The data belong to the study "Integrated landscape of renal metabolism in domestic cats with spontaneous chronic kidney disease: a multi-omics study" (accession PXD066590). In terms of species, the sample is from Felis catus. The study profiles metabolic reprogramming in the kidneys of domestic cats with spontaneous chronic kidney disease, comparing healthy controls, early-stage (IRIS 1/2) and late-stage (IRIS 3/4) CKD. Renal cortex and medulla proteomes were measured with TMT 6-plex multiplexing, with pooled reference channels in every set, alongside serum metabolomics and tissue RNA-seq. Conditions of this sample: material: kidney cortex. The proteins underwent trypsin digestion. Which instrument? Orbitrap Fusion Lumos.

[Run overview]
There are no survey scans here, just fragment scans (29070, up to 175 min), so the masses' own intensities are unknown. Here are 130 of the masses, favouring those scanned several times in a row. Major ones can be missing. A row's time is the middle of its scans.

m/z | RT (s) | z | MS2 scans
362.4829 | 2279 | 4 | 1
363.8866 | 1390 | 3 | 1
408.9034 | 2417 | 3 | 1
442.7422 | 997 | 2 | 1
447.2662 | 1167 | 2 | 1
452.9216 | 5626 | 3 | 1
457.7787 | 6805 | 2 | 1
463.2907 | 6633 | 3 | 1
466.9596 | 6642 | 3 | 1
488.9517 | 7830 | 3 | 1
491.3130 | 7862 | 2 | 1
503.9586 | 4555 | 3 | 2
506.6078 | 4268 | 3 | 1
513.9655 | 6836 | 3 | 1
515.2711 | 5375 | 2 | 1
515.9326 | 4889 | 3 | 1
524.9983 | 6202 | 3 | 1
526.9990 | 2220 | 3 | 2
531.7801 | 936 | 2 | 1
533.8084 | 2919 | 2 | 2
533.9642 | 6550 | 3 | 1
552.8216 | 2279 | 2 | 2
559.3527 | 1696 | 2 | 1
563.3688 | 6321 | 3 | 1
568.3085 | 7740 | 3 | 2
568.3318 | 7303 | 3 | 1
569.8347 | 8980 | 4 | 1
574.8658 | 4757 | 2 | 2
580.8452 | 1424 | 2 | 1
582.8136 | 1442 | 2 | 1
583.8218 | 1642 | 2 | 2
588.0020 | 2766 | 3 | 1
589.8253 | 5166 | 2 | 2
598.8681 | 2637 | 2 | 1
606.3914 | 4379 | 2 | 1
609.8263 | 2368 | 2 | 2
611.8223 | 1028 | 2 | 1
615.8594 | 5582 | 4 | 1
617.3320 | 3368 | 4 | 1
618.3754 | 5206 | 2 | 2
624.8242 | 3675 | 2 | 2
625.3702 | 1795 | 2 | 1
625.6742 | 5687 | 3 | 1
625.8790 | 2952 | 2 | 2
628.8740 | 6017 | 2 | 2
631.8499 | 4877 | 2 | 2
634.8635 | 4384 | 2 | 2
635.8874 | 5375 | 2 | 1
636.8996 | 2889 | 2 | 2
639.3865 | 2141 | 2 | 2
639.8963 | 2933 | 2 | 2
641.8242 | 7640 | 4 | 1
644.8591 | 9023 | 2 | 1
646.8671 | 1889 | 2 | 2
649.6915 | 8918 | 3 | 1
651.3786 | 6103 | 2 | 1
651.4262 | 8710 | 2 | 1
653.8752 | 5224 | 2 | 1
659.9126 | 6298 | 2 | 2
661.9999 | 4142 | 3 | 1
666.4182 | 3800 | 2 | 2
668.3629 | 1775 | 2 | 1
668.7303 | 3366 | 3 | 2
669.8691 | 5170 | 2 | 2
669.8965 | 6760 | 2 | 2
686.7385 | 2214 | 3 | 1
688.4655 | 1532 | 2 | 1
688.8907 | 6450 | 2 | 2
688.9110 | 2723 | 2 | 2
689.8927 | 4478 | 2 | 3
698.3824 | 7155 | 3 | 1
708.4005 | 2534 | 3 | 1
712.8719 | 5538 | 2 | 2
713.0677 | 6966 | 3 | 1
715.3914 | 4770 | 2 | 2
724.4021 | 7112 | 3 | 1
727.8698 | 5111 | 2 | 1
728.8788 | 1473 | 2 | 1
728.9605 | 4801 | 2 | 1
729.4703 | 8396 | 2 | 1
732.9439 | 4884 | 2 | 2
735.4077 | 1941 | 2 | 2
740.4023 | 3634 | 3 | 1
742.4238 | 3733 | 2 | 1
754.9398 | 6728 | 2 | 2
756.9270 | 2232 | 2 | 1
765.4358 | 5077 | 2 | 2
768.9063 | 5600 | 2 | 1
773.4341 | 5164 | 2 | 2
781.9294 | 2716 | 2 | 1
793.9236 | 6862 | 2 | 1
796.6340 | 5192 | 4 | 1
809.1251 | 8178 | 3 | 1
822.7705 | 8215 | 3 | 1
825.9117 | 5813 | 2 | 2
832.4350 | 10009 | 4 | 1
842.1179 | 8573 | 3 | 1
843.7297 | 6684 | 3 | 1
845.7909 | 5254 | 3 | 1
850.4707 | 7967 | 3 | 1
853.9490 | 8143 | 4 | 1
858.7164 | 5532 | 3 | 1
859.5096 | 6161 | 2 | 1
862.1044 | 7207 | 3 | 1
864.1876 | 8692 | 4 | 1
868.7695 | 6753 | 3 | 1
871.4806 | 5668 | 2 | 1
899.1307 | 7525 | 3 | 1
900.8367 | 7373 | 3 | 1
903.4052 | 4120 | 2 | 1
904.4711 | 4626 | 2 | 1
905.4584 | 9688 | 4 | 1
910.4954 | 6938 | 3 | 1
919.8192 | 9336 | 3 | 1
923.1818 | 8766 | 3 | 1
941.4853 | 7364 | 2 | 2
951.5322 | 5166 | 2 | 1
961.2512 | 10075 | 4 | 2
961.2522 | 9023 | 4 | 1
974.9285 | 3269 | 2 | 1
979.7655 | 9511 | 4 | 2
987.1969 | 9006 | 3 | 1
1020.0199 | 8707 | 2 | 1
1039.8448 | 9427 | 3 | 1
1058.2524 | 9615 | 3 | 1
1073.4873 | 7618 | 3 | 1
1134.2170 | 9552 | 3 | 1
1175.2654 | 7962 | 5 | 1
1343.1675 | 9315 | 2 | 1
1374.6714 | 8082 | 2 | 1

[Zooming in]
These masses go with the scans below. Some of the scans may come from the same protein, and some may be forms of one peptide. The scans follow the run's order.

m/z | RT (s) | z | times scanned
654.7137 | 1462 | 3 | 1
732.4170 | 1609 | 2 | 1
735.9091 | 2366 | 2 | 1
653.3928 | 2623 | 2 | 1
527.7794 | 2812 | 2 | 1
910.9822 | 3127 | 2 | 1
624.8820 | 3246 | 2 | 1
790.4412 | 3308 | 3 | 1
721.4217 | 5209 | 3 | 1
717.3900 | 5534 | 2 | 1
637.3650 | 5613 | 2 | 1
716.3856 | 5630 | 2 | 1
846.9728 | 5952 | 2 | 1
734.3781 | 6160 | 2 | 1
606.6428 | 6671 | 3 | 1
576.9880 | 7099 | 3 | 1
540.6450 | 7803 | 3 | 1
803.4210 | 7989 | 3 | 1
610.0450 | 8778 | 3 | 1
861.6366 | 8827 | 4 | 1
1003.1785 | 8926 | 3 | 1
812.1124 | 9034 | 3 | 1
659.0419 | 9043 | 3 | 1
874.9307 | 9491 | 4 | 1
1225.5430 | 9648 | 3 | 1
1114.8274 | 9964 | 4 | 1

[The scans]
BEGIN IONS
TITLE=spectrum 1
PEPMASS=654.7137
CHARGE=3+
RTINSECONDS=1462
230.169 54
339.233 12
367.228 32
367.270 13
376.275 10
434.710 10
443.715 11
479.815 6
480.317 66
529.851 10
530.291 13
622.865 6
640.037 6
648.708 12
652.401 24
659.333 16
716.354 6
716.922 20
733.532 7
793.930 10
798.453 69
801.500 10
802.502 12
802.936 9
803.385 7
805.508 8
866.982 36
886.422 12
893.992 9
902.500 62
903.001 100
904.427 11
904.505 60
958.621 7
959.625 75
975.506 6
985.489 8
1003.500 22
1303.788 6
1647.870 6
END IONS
Possible sequences:
1. (+229.16)-HYEGSTVPEK(+229.16)K(+229.16), 0.99
Annotation: 959.625 y4, 798.453 y10++, 480.317 y4++, 230.169 tag ion, 367.228 b1, 652.401 y8++, 1003.500 b7, 716.922 y9++, 659.333 b3, 367.270 y2++, 530.291 b2, 648.708 p-H2O+++, 886.422 b6-H2O, 339.233 a1, 443.715 b6-H2O++, 904.427 b6, 793.930 b10++, 376.275 y1, 529.851 y5++, 985.489 b7-H2O, 803.385 b5, 733.532 y2, 1303.788 y8, 975.506 a7, 716.354 b4

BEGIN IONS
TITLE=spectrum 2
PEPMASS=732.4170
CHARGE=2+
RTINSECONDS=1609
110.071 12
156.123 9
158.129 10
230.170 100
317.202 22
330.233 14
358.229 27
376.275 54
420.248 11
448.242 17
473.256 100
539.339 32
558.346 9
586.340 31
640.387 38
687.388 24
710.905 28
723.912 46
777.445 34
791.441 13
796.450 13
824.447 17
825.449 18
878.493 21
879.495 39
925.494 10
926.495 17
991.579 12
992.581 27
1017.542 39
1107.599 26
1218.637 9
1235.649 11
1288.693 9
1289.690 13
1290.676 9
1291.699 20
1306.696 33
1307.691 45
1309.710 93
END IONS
Possible sequences:
1. (+229.16)-QDITHTYK(+229.16), 0.99
Annotation: 473.256 b2, 230.170 tag ion, 376.275 y1, 640.387 y3, 777.445 y4, 539.339 y2, 586.340 b3, 358.229 b1, 687.388 b4, 878.493 y5, 825.449 b5 isotope, 824.447 b5, 330.233 a1, 796.450 a5, 110.071 imm H, 991.579 y6, 925.494 b6, 558.346 a3

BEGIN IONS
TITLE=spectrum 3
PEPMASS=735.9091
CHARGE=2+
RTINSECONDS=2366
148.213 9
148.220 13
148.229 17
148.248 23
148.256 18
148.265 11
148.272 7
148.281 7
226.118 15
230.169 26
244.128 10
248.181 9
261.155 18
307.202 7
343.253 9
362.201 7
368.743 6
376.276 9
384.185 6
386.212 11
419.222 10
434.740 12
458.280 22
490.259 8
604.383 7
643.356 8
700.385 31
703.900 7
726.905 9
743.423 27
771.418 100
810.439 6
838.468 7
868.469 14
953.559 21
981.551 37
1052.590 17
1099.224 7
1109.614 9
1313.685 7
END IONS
Possible sequences:
1. (+229.16)-VQDAQPLVDTR, 0.90
Annotation: 771.418 b5, 981.551 b7, 700.385 y6, 743.423 a5, 230.169 tag ion, 953.559 a7, 868.469 b6, 726.905 p-H2O++, 490.259 y4, 643.356 b4, 810.439 y7-H2O

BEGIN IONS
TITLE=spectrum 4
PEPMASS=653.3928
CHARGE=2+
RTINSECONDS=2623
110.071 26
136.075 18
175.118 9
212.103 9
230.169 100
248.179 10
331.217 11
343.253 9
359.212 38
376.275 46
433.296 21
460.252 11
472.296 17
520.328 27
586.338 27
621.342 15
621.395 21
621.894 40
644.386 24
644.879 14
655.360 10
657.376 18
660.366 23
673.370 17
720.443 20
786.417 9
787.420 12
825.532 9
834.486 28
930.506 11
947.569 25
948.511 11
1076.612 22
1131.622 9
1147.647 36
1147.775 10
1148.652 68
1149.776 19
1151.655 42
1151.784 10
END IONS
Possible sequences:
1. (+229.16)-EINSLSGK(+229.16), 0.99
Annotation: 230.169 tag ion, 376.275 y1, 359.212 b1, 834.486 y6, 520.328 y3, 586.338 b3, 947.569 y7, 644.386 p-H2O++, 433.296 y2, 720.443 y5, 472.296 b2, 673.370 b4, 644.879 p-NH3++, 331.217 a1, 930.506 b7, 655.360 b4-H2O

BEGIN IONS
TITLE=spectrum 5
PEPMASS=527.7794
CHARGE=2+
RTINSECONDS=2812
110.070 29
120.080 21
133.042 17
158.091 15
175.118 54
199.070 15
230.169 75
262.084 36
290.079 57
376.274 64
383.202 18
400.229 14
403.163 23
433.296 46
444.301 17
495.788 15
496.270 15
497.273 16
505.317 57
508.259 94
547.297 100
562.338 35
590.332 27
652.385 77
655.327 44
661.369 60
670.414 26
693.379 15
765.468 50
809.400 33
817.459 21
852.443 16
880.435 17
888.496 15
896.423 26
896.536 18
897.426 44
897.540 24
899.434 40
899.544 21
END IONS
Possible sequences:
1. (+229.16)-YDFPGAR, 0.95
Annotation: 547.297 y5, 508.259 b2, 230.169 tag ion, 175.118 y1, 655.327 b3, 809.400 b5, 120.080 imm F, 383.202 y4-NH3, 880.435 b6, 852.443 a6, 158.091 y1-NH3, 400.229 y4

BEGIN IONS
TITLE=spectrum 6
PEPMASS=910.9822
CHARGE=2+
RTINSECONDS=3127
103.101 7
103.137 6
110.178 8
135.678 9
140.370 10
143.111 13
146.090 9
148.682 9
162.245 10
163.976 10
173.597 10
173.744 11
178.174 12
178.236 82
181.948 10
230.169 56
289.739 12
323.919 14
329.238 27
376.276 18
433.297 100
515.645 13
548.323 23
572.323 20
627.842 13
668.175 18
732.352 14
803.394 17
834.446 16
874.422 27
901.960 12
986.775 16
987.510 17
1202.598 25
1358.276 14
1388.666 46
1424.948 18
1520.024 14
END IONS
Possible sequences:
1. (+229.16)-VENC(+57.02)AALSGAAN(+0.98)GK(+229.16), 0.99
Annotation: 433.297 y2, 230.169 tag ion, 1388.666 b12, 329.238 b1, 874.422 b6, 1202.598 b10, 548.323 y3, 572.323 b3, 376.276 y1, 987.510 b7, 803.394 b5, 834.446 y7, 732.352 b4

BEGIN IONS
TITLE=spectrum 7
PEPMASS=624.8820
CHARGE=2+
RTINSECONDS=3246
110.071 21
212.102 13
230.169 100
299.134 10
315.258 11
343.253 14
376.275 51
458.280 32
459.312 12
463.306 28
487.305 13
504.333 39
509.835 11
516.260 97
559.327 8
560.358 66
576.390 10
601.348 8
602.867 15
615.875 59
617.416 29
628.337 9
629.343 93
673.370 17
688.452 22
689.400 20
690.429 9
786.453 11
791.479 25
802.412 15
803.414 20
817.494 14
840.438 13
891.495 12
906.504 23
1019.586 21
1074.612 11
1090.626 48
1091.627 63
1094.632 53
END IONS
Possible sequences:
1. (+229.16)-IDTNLSK(+229.16), 0.99
Annotation: 230.169 tag ion, 615.875 p-H2O++, 376.275 y1, 458.280 b2, 463.306 y2, 791.479 y5, 906.504 y6, 673.370 b4, 343.253 b1, 315.258 a1, 786.453 b5, 576.390 y3, 690.429 y4, 559.327 b3

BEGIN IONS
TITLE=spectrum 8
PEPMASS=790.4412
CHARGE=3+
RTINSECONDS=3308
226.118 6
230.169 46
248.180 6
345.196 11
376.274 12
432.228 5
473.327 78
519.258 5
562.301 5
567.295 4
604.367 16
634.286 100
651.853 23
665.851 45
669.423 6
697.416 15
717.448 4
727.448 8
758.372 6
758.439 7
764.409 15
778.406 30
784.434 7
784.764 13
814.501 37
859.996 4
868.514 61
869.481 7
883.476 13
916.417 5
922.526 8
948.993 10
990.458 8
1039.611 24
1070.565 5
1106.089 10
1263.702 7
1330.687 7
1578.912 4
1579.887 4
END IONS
Possible sequences:
1. (+229.16)-DSSDPGQGK(+229.16)PQPLMPK(+229.16), 0.99
Annotation: 634.286 b4, 473.327 y2, 868.514 y12++, 230.169 tag ion, 665.851 b9++, 814.501 y5, 778.406 b11++, 1039.611 y7, 604.367 y3, 697.416 internal PGQGK(+229.16), 883.476 b13++, 784.764 p-NH3+++, 376.274 y1, 345.196 b1, 948.993 b14++, 727.448 y9++, 1330.687 b9, 784.434 p-H2O+++, 226.118 internal PQ, 519.258 b3, 916.417 b7, 432.228 b2, 859.996 y12-NH3++, 567.295 internal PQPLM, 717.448 y4

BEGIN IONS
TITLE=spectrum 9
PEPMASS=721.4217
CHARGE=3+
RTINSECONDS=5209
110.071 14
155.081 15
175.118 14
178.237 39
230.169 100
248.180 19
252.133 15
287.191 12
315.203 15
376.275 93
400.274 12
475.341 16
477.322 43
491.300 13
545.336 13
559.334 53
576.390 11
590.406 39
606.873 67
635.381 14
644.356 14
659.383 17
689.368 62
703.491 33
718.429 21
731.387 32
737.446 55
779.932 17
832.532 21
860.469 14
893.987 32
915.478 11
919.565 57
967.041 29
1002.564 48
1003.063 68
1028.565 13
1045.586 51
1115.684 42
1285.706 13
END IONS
Possible sequences:
1. (+229.16)-GLSSDAK(+229.16)PMVNLDK(+229.16), 0.99
Annotation: 230.169 tag ion, 376.275 y1, 689.368 b5, 737.446 y9++, 559.334 b7++, 1045.586 y7, 893.987 b13++, 718.429 y4, 779.932 b11++, 1028.565 y7-NH3, 491.300 y2, 287.191 b1, 400.274 b2

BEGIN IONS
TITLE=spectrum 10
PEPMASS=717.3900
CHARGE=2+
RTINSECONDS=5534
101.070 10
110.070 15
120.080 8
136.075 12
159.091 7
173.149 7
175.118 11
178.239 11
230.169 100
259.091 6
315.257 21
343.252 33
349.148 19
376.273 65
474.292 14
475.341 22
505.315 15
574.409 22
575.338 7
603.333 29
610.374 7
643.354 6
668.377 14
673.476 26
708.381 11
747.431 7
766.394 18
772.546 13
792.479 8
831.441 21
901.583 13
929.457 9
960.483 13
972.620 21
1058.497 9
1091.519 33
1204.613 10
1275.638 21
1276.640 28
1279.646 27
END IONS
Possible sequences:
1. (+229.16)-IMEYYEK(+229.16), 0.99
Annotation: 230.169 tag ion, 376.273 y1, 343.252 b1, 1091.519 y6, 603.333 b3, 831.441 y4, 315.257 a1, 766.394 b4, 505.315 y2, 474.292 b2, 668.377 y3, 960.483 y5, 136.075 imm Y, 708.381 p-H2O++, 1058.497 b6, 929.457 b5, 575.338 a3

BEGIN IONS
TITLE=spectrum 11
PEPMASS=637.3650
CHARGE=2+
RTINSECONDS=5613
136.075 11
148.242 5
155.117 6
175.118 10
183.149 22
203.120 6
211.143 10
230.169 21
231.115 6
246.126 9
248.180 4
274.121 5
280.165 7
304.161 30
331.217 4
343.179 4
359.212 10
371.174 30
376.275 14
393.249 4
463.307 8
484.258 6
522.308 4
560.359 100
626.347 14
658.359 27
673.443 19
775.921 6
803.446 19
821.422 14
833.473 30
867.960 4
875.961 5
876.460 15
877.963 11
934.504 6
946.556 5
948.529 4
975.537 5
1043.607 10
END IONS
Possible sequences:
1. VMPIC(+57.02)LPSK(+229.16), 0.99
Annotation: 560.359 y3, 371.174 internal PIC(+57.02), 833.473 y5, 230.169 tag ion, 673.443 y4, 376.275 y1, 1043.607 y7, 463.307 y2, 484.258 internal PIC(+57.02)L, 203.120 a2, 231.115 b2, 946.556 y6, 522.308 y7++

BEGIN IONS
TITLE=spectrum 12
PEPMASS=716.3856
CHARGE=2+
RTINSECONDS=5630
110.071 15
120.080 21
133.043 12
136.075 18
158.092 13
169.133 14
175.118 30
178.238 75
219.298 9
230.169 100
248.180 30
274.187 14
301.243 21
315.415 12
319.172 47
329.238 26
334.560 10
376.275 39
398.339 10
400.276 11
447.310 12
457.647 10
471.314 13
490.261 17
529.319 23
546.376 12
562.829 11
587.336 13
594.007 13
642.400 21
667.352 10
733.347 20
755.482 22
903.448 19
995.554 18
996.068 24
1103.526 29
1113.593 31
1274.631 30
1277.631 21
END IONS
Possible sequences:
1. (+229.16)-VAELLGEGDSGR, 0.99
Annotation: 230.169 tag ion, 319.172 y3, 1113.593 b9, 175.118 y1, 1103.526 y11, 329.238 b1, 529.319 b3, 755.482 b5, 642.400 b4, 301.243 a1, 903.448 y9, 158.092 y1-NH3, 400.276 b2

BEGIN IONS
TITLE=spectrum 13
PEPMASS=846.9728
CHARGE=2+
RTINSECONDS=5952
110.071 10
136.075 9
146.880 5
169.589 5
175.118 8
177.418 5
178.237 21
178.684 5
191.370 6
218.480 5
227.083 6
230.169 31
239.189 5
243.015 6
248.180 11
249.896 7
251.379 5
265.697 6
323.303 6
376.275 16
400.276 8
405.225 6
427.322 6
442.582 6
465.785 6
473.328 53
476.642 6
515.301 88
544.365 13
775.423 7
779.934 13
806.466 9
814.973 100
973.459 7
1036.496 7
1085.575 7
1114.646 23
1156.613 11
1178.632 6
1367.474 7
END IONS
Possible sequences:
1. (+229.16)-GLDPYNM(+15.99)LAPK(+229.16), 0.99
Annotation: 814.973 p-CH4SO++, 515.301 b3, 473.328 y2, 230.169 tag ion, 1114.646 y8-CH4SO, 376.275 y1, 544.365 y3, 1156.613 b9-CH4SO, 136.075 imm Y, 400.276 b2, 775.423 b5, 1085.575 b8-CH4SO, 1036.496 b7, 1178.632 y8

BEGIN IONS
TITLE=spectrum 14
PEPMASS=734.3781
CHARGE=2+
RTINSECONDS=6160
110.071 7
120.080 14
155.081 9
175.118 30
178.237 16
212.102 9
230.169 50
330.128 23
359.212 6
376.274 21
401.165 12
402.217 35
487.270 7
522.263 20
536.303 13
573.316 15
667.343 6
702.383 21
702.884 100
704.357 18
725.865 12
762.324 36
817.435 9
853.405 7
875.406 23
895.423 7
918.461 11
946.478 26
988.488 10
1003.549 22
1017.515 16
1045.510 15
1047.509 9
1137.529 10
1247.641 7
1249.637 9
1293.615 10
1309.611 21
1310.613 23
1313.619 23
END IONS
Possible sequences:
1. (+229.16)-TNQMLEAFER, 0.99
Annotation: 230.169 tag ion, 175.118 y1, 946.478 b6, 522.263 y4, 704.357 b4, 1017.515 b7, 573.316 b3, 120.080 imm F, 725.865 p-NH3++, 1137.529 y9, 1293.615 b9, 817.435 b5, 895.423 y7

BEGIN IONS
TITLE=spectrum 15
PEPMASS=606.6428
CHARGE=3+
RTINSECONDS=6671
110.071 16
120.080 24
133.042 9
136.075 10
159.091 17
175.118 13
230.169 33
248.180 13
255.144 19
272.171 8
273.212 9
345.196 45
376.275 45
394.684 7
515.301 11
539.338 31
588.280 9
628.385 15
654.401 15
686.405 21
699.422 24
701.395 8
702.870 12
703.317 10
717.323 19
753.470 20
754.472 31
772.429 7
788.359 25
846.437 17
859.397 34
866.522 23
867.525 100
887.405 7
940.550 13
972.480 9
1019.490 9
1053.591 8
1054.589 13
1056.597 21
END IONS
Possible sequences:
1. (+229.16)-DDQEAALC(+57.02)FYK(+229.16), 0.99
Annotation: 376.275 y1, 345.196 b1, 859.397 b6, 230.169 tag ion, 539.338 y2, 788.359 b5, 120.080 imm F, 686.405 y3, 717.323 b4, 846.437 y4, 136.075 imm Y, 972.480 b7, 588.280 b3, 133.042 imm C(cam)

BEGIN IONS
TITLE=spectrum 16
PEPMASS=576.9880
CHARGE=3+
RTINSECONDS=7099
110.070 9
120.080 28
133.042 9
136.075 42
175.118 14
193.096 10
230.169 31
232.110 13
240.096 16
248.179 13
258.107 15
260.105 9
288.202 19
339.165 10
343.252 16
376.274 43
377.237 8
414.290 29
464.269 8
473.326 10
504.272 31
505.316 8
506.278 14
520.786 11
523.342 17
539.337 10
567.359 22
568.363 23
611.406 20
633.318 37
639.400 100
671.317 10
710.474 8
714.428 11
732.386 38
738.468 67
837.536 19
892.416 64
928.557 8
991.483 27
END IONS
Possible sequences:
1. (+229.16)-IAPGAVVC(+57.02)VESEIR, 0.99
Annotation: 639.400 b5, 738.468 b6, 892.416 y7, 732.386 y6, 633.318 y5, 230.169 tag ion, 504.272 y4, 414.290 b2, 991.483 y8, 568.363 b4, 611.406 a5, 837.536 b7, 288.202 y2, 343.252 b1, 175.118 y1, 232.110 internal VC(+57.02)-CO, 260.105 internal VC(+57.02), 133.042 imm C(cam), 710.474 a6

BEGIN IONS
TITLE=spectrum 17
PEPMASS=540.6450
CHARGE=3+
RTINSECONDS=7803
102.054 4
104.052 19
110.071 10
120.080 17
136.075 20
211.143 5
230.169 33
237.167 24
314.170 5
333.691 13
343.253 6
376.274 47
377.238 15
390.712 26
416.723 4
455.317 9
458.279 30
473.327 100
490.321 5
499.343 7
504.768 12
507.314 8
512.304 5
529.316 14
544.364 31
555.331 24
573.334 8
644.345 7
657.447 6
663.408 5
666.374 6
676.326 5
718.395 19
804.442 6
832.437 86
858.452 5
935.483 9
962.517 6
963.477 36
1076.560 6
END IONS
Compared with scan 13, the neutral mass is about 73.02 Da lighter. The peaks in common include scan 13's y1, y2 and y3. Shifted by that mass: scan 13's b7 to 963.477 (b6 here).
Possible sequences:
1. (+229.16)-LDPYNMLAPK(+229.16), 0.99
Annotation: 473.327 y2, 832.437 b5, 376.274 y1, 963.477 b6, 230.169 tag ion, 544.364 y3, 458.279 b2, 555.331 b3, 237.167 y2++, 136.075 imm Y, 718.395 b4, 104.052 imm M, 455.317 y2-H2O, 935.483 a6, 343.253 b1, 657.447 y4, 804.442 a5, 1076.560 b7

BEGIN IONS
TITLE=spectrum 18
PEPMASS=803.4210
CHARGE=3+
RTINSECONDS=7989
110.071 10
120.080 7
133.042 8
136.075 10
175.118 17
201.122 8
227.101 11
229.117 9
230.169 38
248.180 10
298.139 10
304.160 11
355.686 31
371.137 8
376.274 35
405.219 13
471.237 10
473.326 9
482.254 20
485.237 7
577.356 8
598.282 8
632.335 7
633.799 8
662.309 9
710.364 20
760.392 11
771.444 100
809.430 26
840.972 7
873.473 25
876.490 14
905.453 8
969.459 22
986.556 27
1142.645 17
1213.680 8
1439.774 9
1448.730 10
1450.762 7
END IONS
Possible sequences:
1. (+229.16)-DHVEVC(+57.02)PEAGVIIQELSQR, 0.99
Annotation: 230.169 tag ion, 355.686 b4++, 986.556 y8, 809.430 b5, 873.473 y7, 969.459 b6, 710.364 b4, 482.254 b2, 175.118 y1, 1142.645 y10, 405.219 b5++, 760.392 y6, 227.101 internal PE, 110.071 imm H, 298.139 internal PEA, 1439.774 y13, 662.309 b10++, 229.117 internal VE, 633.799 b9++, 1213.680 y11, 201.122 internal LS, 133.042 imm C(cam), 905.453 y16-H2O++, 598.282 b8++, 632.335 y5, 485.237 b6++

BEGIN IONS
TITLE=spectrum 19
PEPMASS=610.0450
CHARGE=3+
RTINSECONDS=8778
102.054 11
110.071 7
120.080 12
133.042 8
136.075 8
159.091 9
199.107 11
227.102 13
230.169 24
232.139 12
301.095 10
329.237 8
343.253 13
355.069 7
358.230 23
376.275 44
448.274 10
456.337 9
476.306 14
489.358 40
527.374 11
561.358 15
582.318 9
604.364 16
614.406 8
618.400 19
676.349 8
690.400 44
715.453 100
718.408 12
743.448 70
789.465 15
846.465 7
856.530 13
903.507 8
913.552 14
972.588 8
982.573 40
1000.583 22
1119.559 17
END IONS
Possible sequences:
1. (+229.16)-IIASELGSLPELK(+229.16), 0.99
Annotation: 715.453 y4, 743.448 b5, 376.275 y1, 489.358 y2, 982.573 b8-H2O, 230.169 tag ion, 358.230 y4++, 1000.583 b8, 618.400 y3, 604.364 p-NH3+++, 913.552 b7, 856.530 b6, 343.253 b1, 227.102 internal PE, 102.054 imm E, 527.374 b3, 199.107 internal PE-CO, 456.337 b2, 614.406 b4, 972.588 y7

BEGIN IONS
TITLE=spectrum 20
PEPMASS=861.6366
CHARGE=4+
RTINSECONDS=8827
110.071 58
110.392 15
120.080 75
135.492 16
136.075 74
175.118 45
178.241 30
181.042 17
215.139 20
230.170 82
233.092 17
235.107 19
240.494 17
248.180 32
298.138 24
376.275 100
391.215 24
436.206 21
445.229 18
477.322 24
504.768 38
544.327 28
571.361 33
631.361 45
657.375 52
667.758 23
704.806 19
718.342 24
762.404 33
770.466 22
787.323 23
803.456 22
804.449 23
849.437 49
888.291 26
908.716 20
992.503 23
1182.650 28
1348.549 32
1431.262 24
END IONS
Possible sequences:
1. (+229.16)-VSQSMSMGSDFDVFAYITNNTSEEHTC(+57.02)R selected as M+1, 0.90
Annotation: 230.170 tag ion, 120.080 imm F, 136.075 imm Y, 110.071 imm H, 849.437 b6, 631.361 b4, 175.118 y1, 762.404 b5, 1348.549 y11, 544.327 b3, 436.206 y3

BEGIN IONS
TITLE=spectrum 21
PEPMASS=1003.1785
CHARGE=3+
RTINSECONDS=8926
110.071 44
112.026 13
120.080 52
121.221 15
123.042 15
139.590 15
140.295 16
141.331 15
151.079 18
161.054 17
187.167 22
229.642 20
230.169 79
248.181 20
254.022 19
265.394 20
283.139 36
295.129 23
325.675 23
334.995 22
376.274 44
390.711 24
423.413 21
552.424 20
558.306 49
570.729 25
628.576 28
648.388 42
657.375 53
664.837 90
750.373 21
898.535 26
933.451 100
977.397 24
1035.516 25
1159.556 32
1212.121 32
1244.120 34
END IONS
Possible sequences:
1. (+229.16)-YLAALHENC(+57.02)SQLIQTIEDTGTIMR selected as M+1, 0.45
Annotation: 933.451 y16++, 230.169 tag ion, 110.071 imm H, 648.388 b4, 1244.120 b20++, 898.535 b6, 1035.516 y9, 750.373 b11-NH3++

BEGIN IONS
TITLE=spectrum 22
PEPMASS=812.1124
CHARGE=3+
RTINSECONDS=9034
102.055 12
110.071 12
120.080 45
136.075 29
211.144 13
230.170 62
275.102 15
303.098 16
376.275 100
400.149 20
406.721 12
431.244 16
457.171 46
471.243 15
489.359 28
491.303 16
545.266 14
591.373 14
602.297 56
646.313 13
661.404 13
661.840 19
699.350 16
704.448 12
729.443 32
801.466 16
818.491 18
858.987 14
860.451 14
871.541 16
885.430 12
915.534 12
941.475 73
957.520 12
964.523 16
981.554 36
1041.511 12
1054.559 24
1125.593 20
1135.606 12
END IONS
Possible sequences:
1. (+229.16)-EQDPLELANTLYNNTIK(+229.16), 0.99
Annotation: 376.275 y1, 941.475 b6, 230.170 tag ion, 602.297 b3, 981.554 y6, 136.075 imm Y, 489.359 y2, 1054.559 b7, 1125.593 b8, 818.491 y5, 801.466 y5-NH3, 964.523 y6-NH3, 699.350 b4, 211.144 internal PL, 704.448 y4, 102.055 imm E

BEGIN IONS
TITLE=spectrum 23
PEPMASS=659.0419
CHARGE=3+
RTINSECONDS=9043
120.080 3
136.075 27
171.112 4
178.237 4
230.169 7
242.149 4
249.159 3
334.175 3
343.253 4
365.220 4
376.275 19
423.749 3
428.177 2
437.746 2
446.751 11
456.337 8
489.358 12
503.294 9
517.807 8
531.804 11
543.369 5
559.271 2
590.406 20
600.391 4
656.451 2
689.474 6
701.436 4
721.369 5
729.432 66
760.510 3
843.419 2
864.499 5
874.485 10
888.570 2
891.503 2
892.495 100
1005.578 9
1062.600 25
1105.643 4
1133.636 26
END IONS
Possible sequences:
1. STGEALVQGLMGAAVTLK(+229.16), 0.90
Annotation: 590.406 y3, 376.275 y1, 489.358 y2, 230.169 tag ion, 689.474 y4, 760.510 y5, 888.570 y7, 428.177 b5-H2O, 843.419 b9, 559.271 b6

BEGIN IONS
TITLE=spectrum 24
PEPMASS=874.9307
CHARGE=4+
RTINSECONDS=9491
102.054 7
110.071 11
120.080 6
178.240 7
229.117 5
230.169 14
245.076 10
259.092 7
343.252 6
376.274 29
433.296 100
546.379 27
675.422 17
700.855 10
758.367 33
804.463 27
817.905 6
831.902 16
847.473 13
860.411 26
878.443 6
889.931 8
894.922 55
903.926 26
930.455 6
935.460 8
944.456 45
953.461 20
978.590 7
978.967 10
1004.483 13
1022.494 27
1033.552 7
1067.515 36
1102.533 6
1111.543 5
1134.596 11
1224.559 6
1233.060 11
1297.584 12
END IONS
Possible sequences:
1. (+229.16)-LLFEDWTHEDFGSVLDSEDEVEELGK(+229.16), 0.99
Annotation: 433.296 y2, 894.922 b13-H2O++, 944.456 b14-H2O++, 1067.515 b16++, 758.367 b10++, 376.274 y1, 546.379 y3, 804.463 y5, 903.926 b13++, 860.411 b12++, 953.461 b14++, 675.422 y4, 831.902 b11++, 230.169 tag ion, 847.473 b5, 1297.584 b20++, 1134.596 b7, 1233.060 b19++, 110.071 imm H, 245.076 internal ED, 700.855 b9++, 102.054 imm E, 1033.552 b6, 259.092 internal EE, 120.080 imm F, 343.252 b1, 229.117 internal LD

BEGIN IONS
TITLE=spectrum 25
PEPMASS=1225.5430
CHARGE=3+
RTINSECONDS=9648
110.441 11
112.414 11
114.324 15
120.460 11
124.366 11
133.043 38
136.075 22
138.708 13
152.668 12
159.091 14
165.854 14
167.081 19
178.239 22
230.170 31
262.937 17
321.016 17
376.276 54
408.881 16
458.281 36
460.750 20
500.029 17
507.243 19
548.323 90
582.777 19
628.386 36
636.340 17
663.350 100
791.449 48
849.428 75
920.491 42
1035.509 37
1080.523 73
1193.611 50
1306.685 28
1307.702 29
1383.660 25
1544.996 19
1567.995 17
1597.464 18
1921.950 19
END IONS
Possible sequences:
1. (+229.16)-LDGLYEC(+57.02)ILC(+57.02)AC(+57.02)C(+57.02)STSC(+57.02)PSYWWN(+0.98)GDK(+229.16), 0.90
Annotation: 663.350 y4, 548.323 y3, 849.428 y5, 1080.523 b7, 376.276 y1, 1193.611 b8, 791.449 b5, 920.491 b6, 133.043 imm C(cam), 1035.509 y6, 458.281 b2, 628.386 b4, 230.170 tag ion, 1306.685 b9, 136.075 imm Y, 159.091 imm W

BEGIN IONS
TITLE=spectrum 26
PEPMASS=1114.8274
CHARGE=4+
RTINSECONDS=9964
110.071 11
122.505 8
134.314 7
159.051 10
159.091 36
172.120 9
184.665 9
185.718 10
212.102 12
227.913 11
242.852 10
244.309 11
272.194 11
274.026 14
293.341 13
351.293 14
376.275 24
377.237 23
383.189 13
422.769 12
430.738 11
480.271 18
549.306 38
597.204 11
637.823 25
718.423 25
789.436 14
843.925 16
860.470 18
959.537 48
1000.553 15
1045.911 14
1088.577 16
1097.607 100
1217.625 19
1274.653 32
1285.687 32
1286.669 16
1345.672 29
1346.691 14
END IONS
Possible sequences:
1. (+229.16)-FPLSDAVEEGAWTAEVVGQQDSALSLQLSTPPNAPIGLYR, 0.90
Annotation: 1097.607 y10, 959.537 b7, 549.306 y10++, 159.091 imm W, 1274.653 b10, 1285.687 y12, 1345.672 b11, 718.423 y6, 377.237 b1, 1217.625 b9, 860.470 b6, 1088.577 b8, 1000.553 y9, 789.436 b5, 383.189 internal STPP, 212.102 internal PN

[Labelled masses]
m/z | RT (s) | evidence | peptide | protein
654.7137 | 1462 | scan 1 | (+229.16)-HYEGSTVPEK(+229.16)K(+229.16) | Haptoglobin (E3UTY9)
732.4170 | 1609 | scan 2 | (+229.16)-QDITHTYK(+229.16) | TGM2
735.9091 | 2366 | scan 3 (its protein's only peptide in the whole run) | (+229.16)-VQDAQPLVDTR | Uncharacterized protein (A0ABI8A5N3) (rests on one peptide)
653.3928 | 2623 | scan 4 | (+229.16)-EINSLSGK(+229.16) | CCDC22
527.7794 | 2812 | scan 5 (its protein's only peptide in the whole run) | (+229.16)-YDFPGAR | NmrA-like family domain-containing protein 1 (A0ABI7WGY7) (rests on one peptide)
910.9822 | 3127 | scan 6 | (+229.16)-VENC(+57.02)AALSGAAN(+0.98)GK(+229.16) | CLEC3B
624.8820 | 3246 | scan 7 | (+229.16)-IDTNLSK(+229.16) | SDHB
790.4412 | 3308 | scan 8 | (+229.16)-DSSDPGQGK(+229.16)PQPLMPK(+229.16) | LAD1
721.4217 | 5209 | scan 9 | (+229.16)-GLSSDAK(+229.16)PMVNLDK(+229.16) | SARNP
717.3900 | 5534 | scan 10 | (+229.16)-IMEYYEK(+229.16) | ATP6V1E1
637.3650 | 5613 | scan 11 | VMPIC(+57.02)LPSK(+229.16) | Haptoglobin (E3UTY9)
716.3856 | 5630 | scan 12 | (+229.16)-VAELLGEGDSGR | KLC4
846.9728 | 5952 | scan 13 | (+229.16)-GLDPYNM(+15.99)LAPK(+229.16) | COX5B
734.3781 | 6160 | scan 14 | (+229.16)-TNQMLEAFER | NPL
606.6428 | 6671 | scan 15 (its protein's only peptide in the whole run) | (+229.16)-DDQEAALC(+57.02)FYK(+229.16) | ITGB5 (rests on one peptide)
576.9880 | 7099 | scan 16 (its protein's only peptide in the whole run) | (+229.16)-IAPGAVVC(+57.02)VESEIR | DCTN6 (rests on one peptide)
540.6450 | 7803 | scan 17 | (+229.16)-LDPYNMLAPK(+229.16) | COX5B
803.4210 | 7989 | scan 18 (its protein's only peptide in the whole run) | (+229.16)-DHVEVC(+57.02)PEAGVIIQELSQR | NDUFAF7 (rests on one peptide)
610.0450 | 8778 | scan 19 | (+229.16)-IIASELGSLPELK(+229.16) | LARS1
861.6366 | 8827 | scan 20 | (+229.16)-VSQSMSMGSDFDVFAYITNNTSEEHTC(+57.02)R selected as M+1 | TGM2
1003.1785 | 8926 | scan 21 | (+229.16)-YLAALHENC(+57.02)SQLIQTIEDTGTIMR selected as M+1 (only a guess) | CCDC22, if the peptide is right
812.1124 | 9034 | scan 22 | (+229.16)-EQDPLELANTLYNNTIK(+229.16) | TATDN1
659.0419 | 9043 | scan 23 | STGEALVQGLMGAAVTLK(+229.16) | COQ9
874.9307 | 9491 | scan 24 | (+229.16)-LLFEDWTHEDFGSVLDSEDEVEELGK(+229.16) | Chitinase domain-containing protein 1 (A0ABI7W529)
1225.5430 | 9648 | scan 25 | (+229.16)-LDGLYEC(+57.02)ILC(+57.02)AC(+57.02)C(+57.02)STSC(+57.02)PSYWWN(+0.98)GDK(+229.16) | SDHB
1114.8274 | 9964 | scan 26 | (+229.16)-FPLSDAVEEGAWTAEVVGQQDSALSLQLSTPPNAPIGLYR | TGM2

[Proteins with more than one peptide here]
- Scans 1 and 11: 2 peptides of Haptoglobin (E3UTY9). These scans cover residues 203-211 and 253-263 of its 347 residues.
- Scans 2, 20 and 26: 3 peptides of Protein-glutamine gamma-glutamyltransferase 2 (TGM2, A0ABI7XZM1). These scans cover residues 180-219, 540-547 and 582-609 of its 790 residues.
- Scans 7 and 25: 2 peptides of Succinate dehydrogenase [ubiquinone] iron-sulfur subunit, mitochondrial (SDHB, A0ABI7ZAK4). These scans cover residues 118-124 and 181-206 of its 296 residues.
- Scans 13 and 17: 2 peptides of Cytochrome c oxidase subunit 5B, mitochondrial (COX5B, A0ABI7XDT4). These scans cover residues 58-68 of its 129 residues.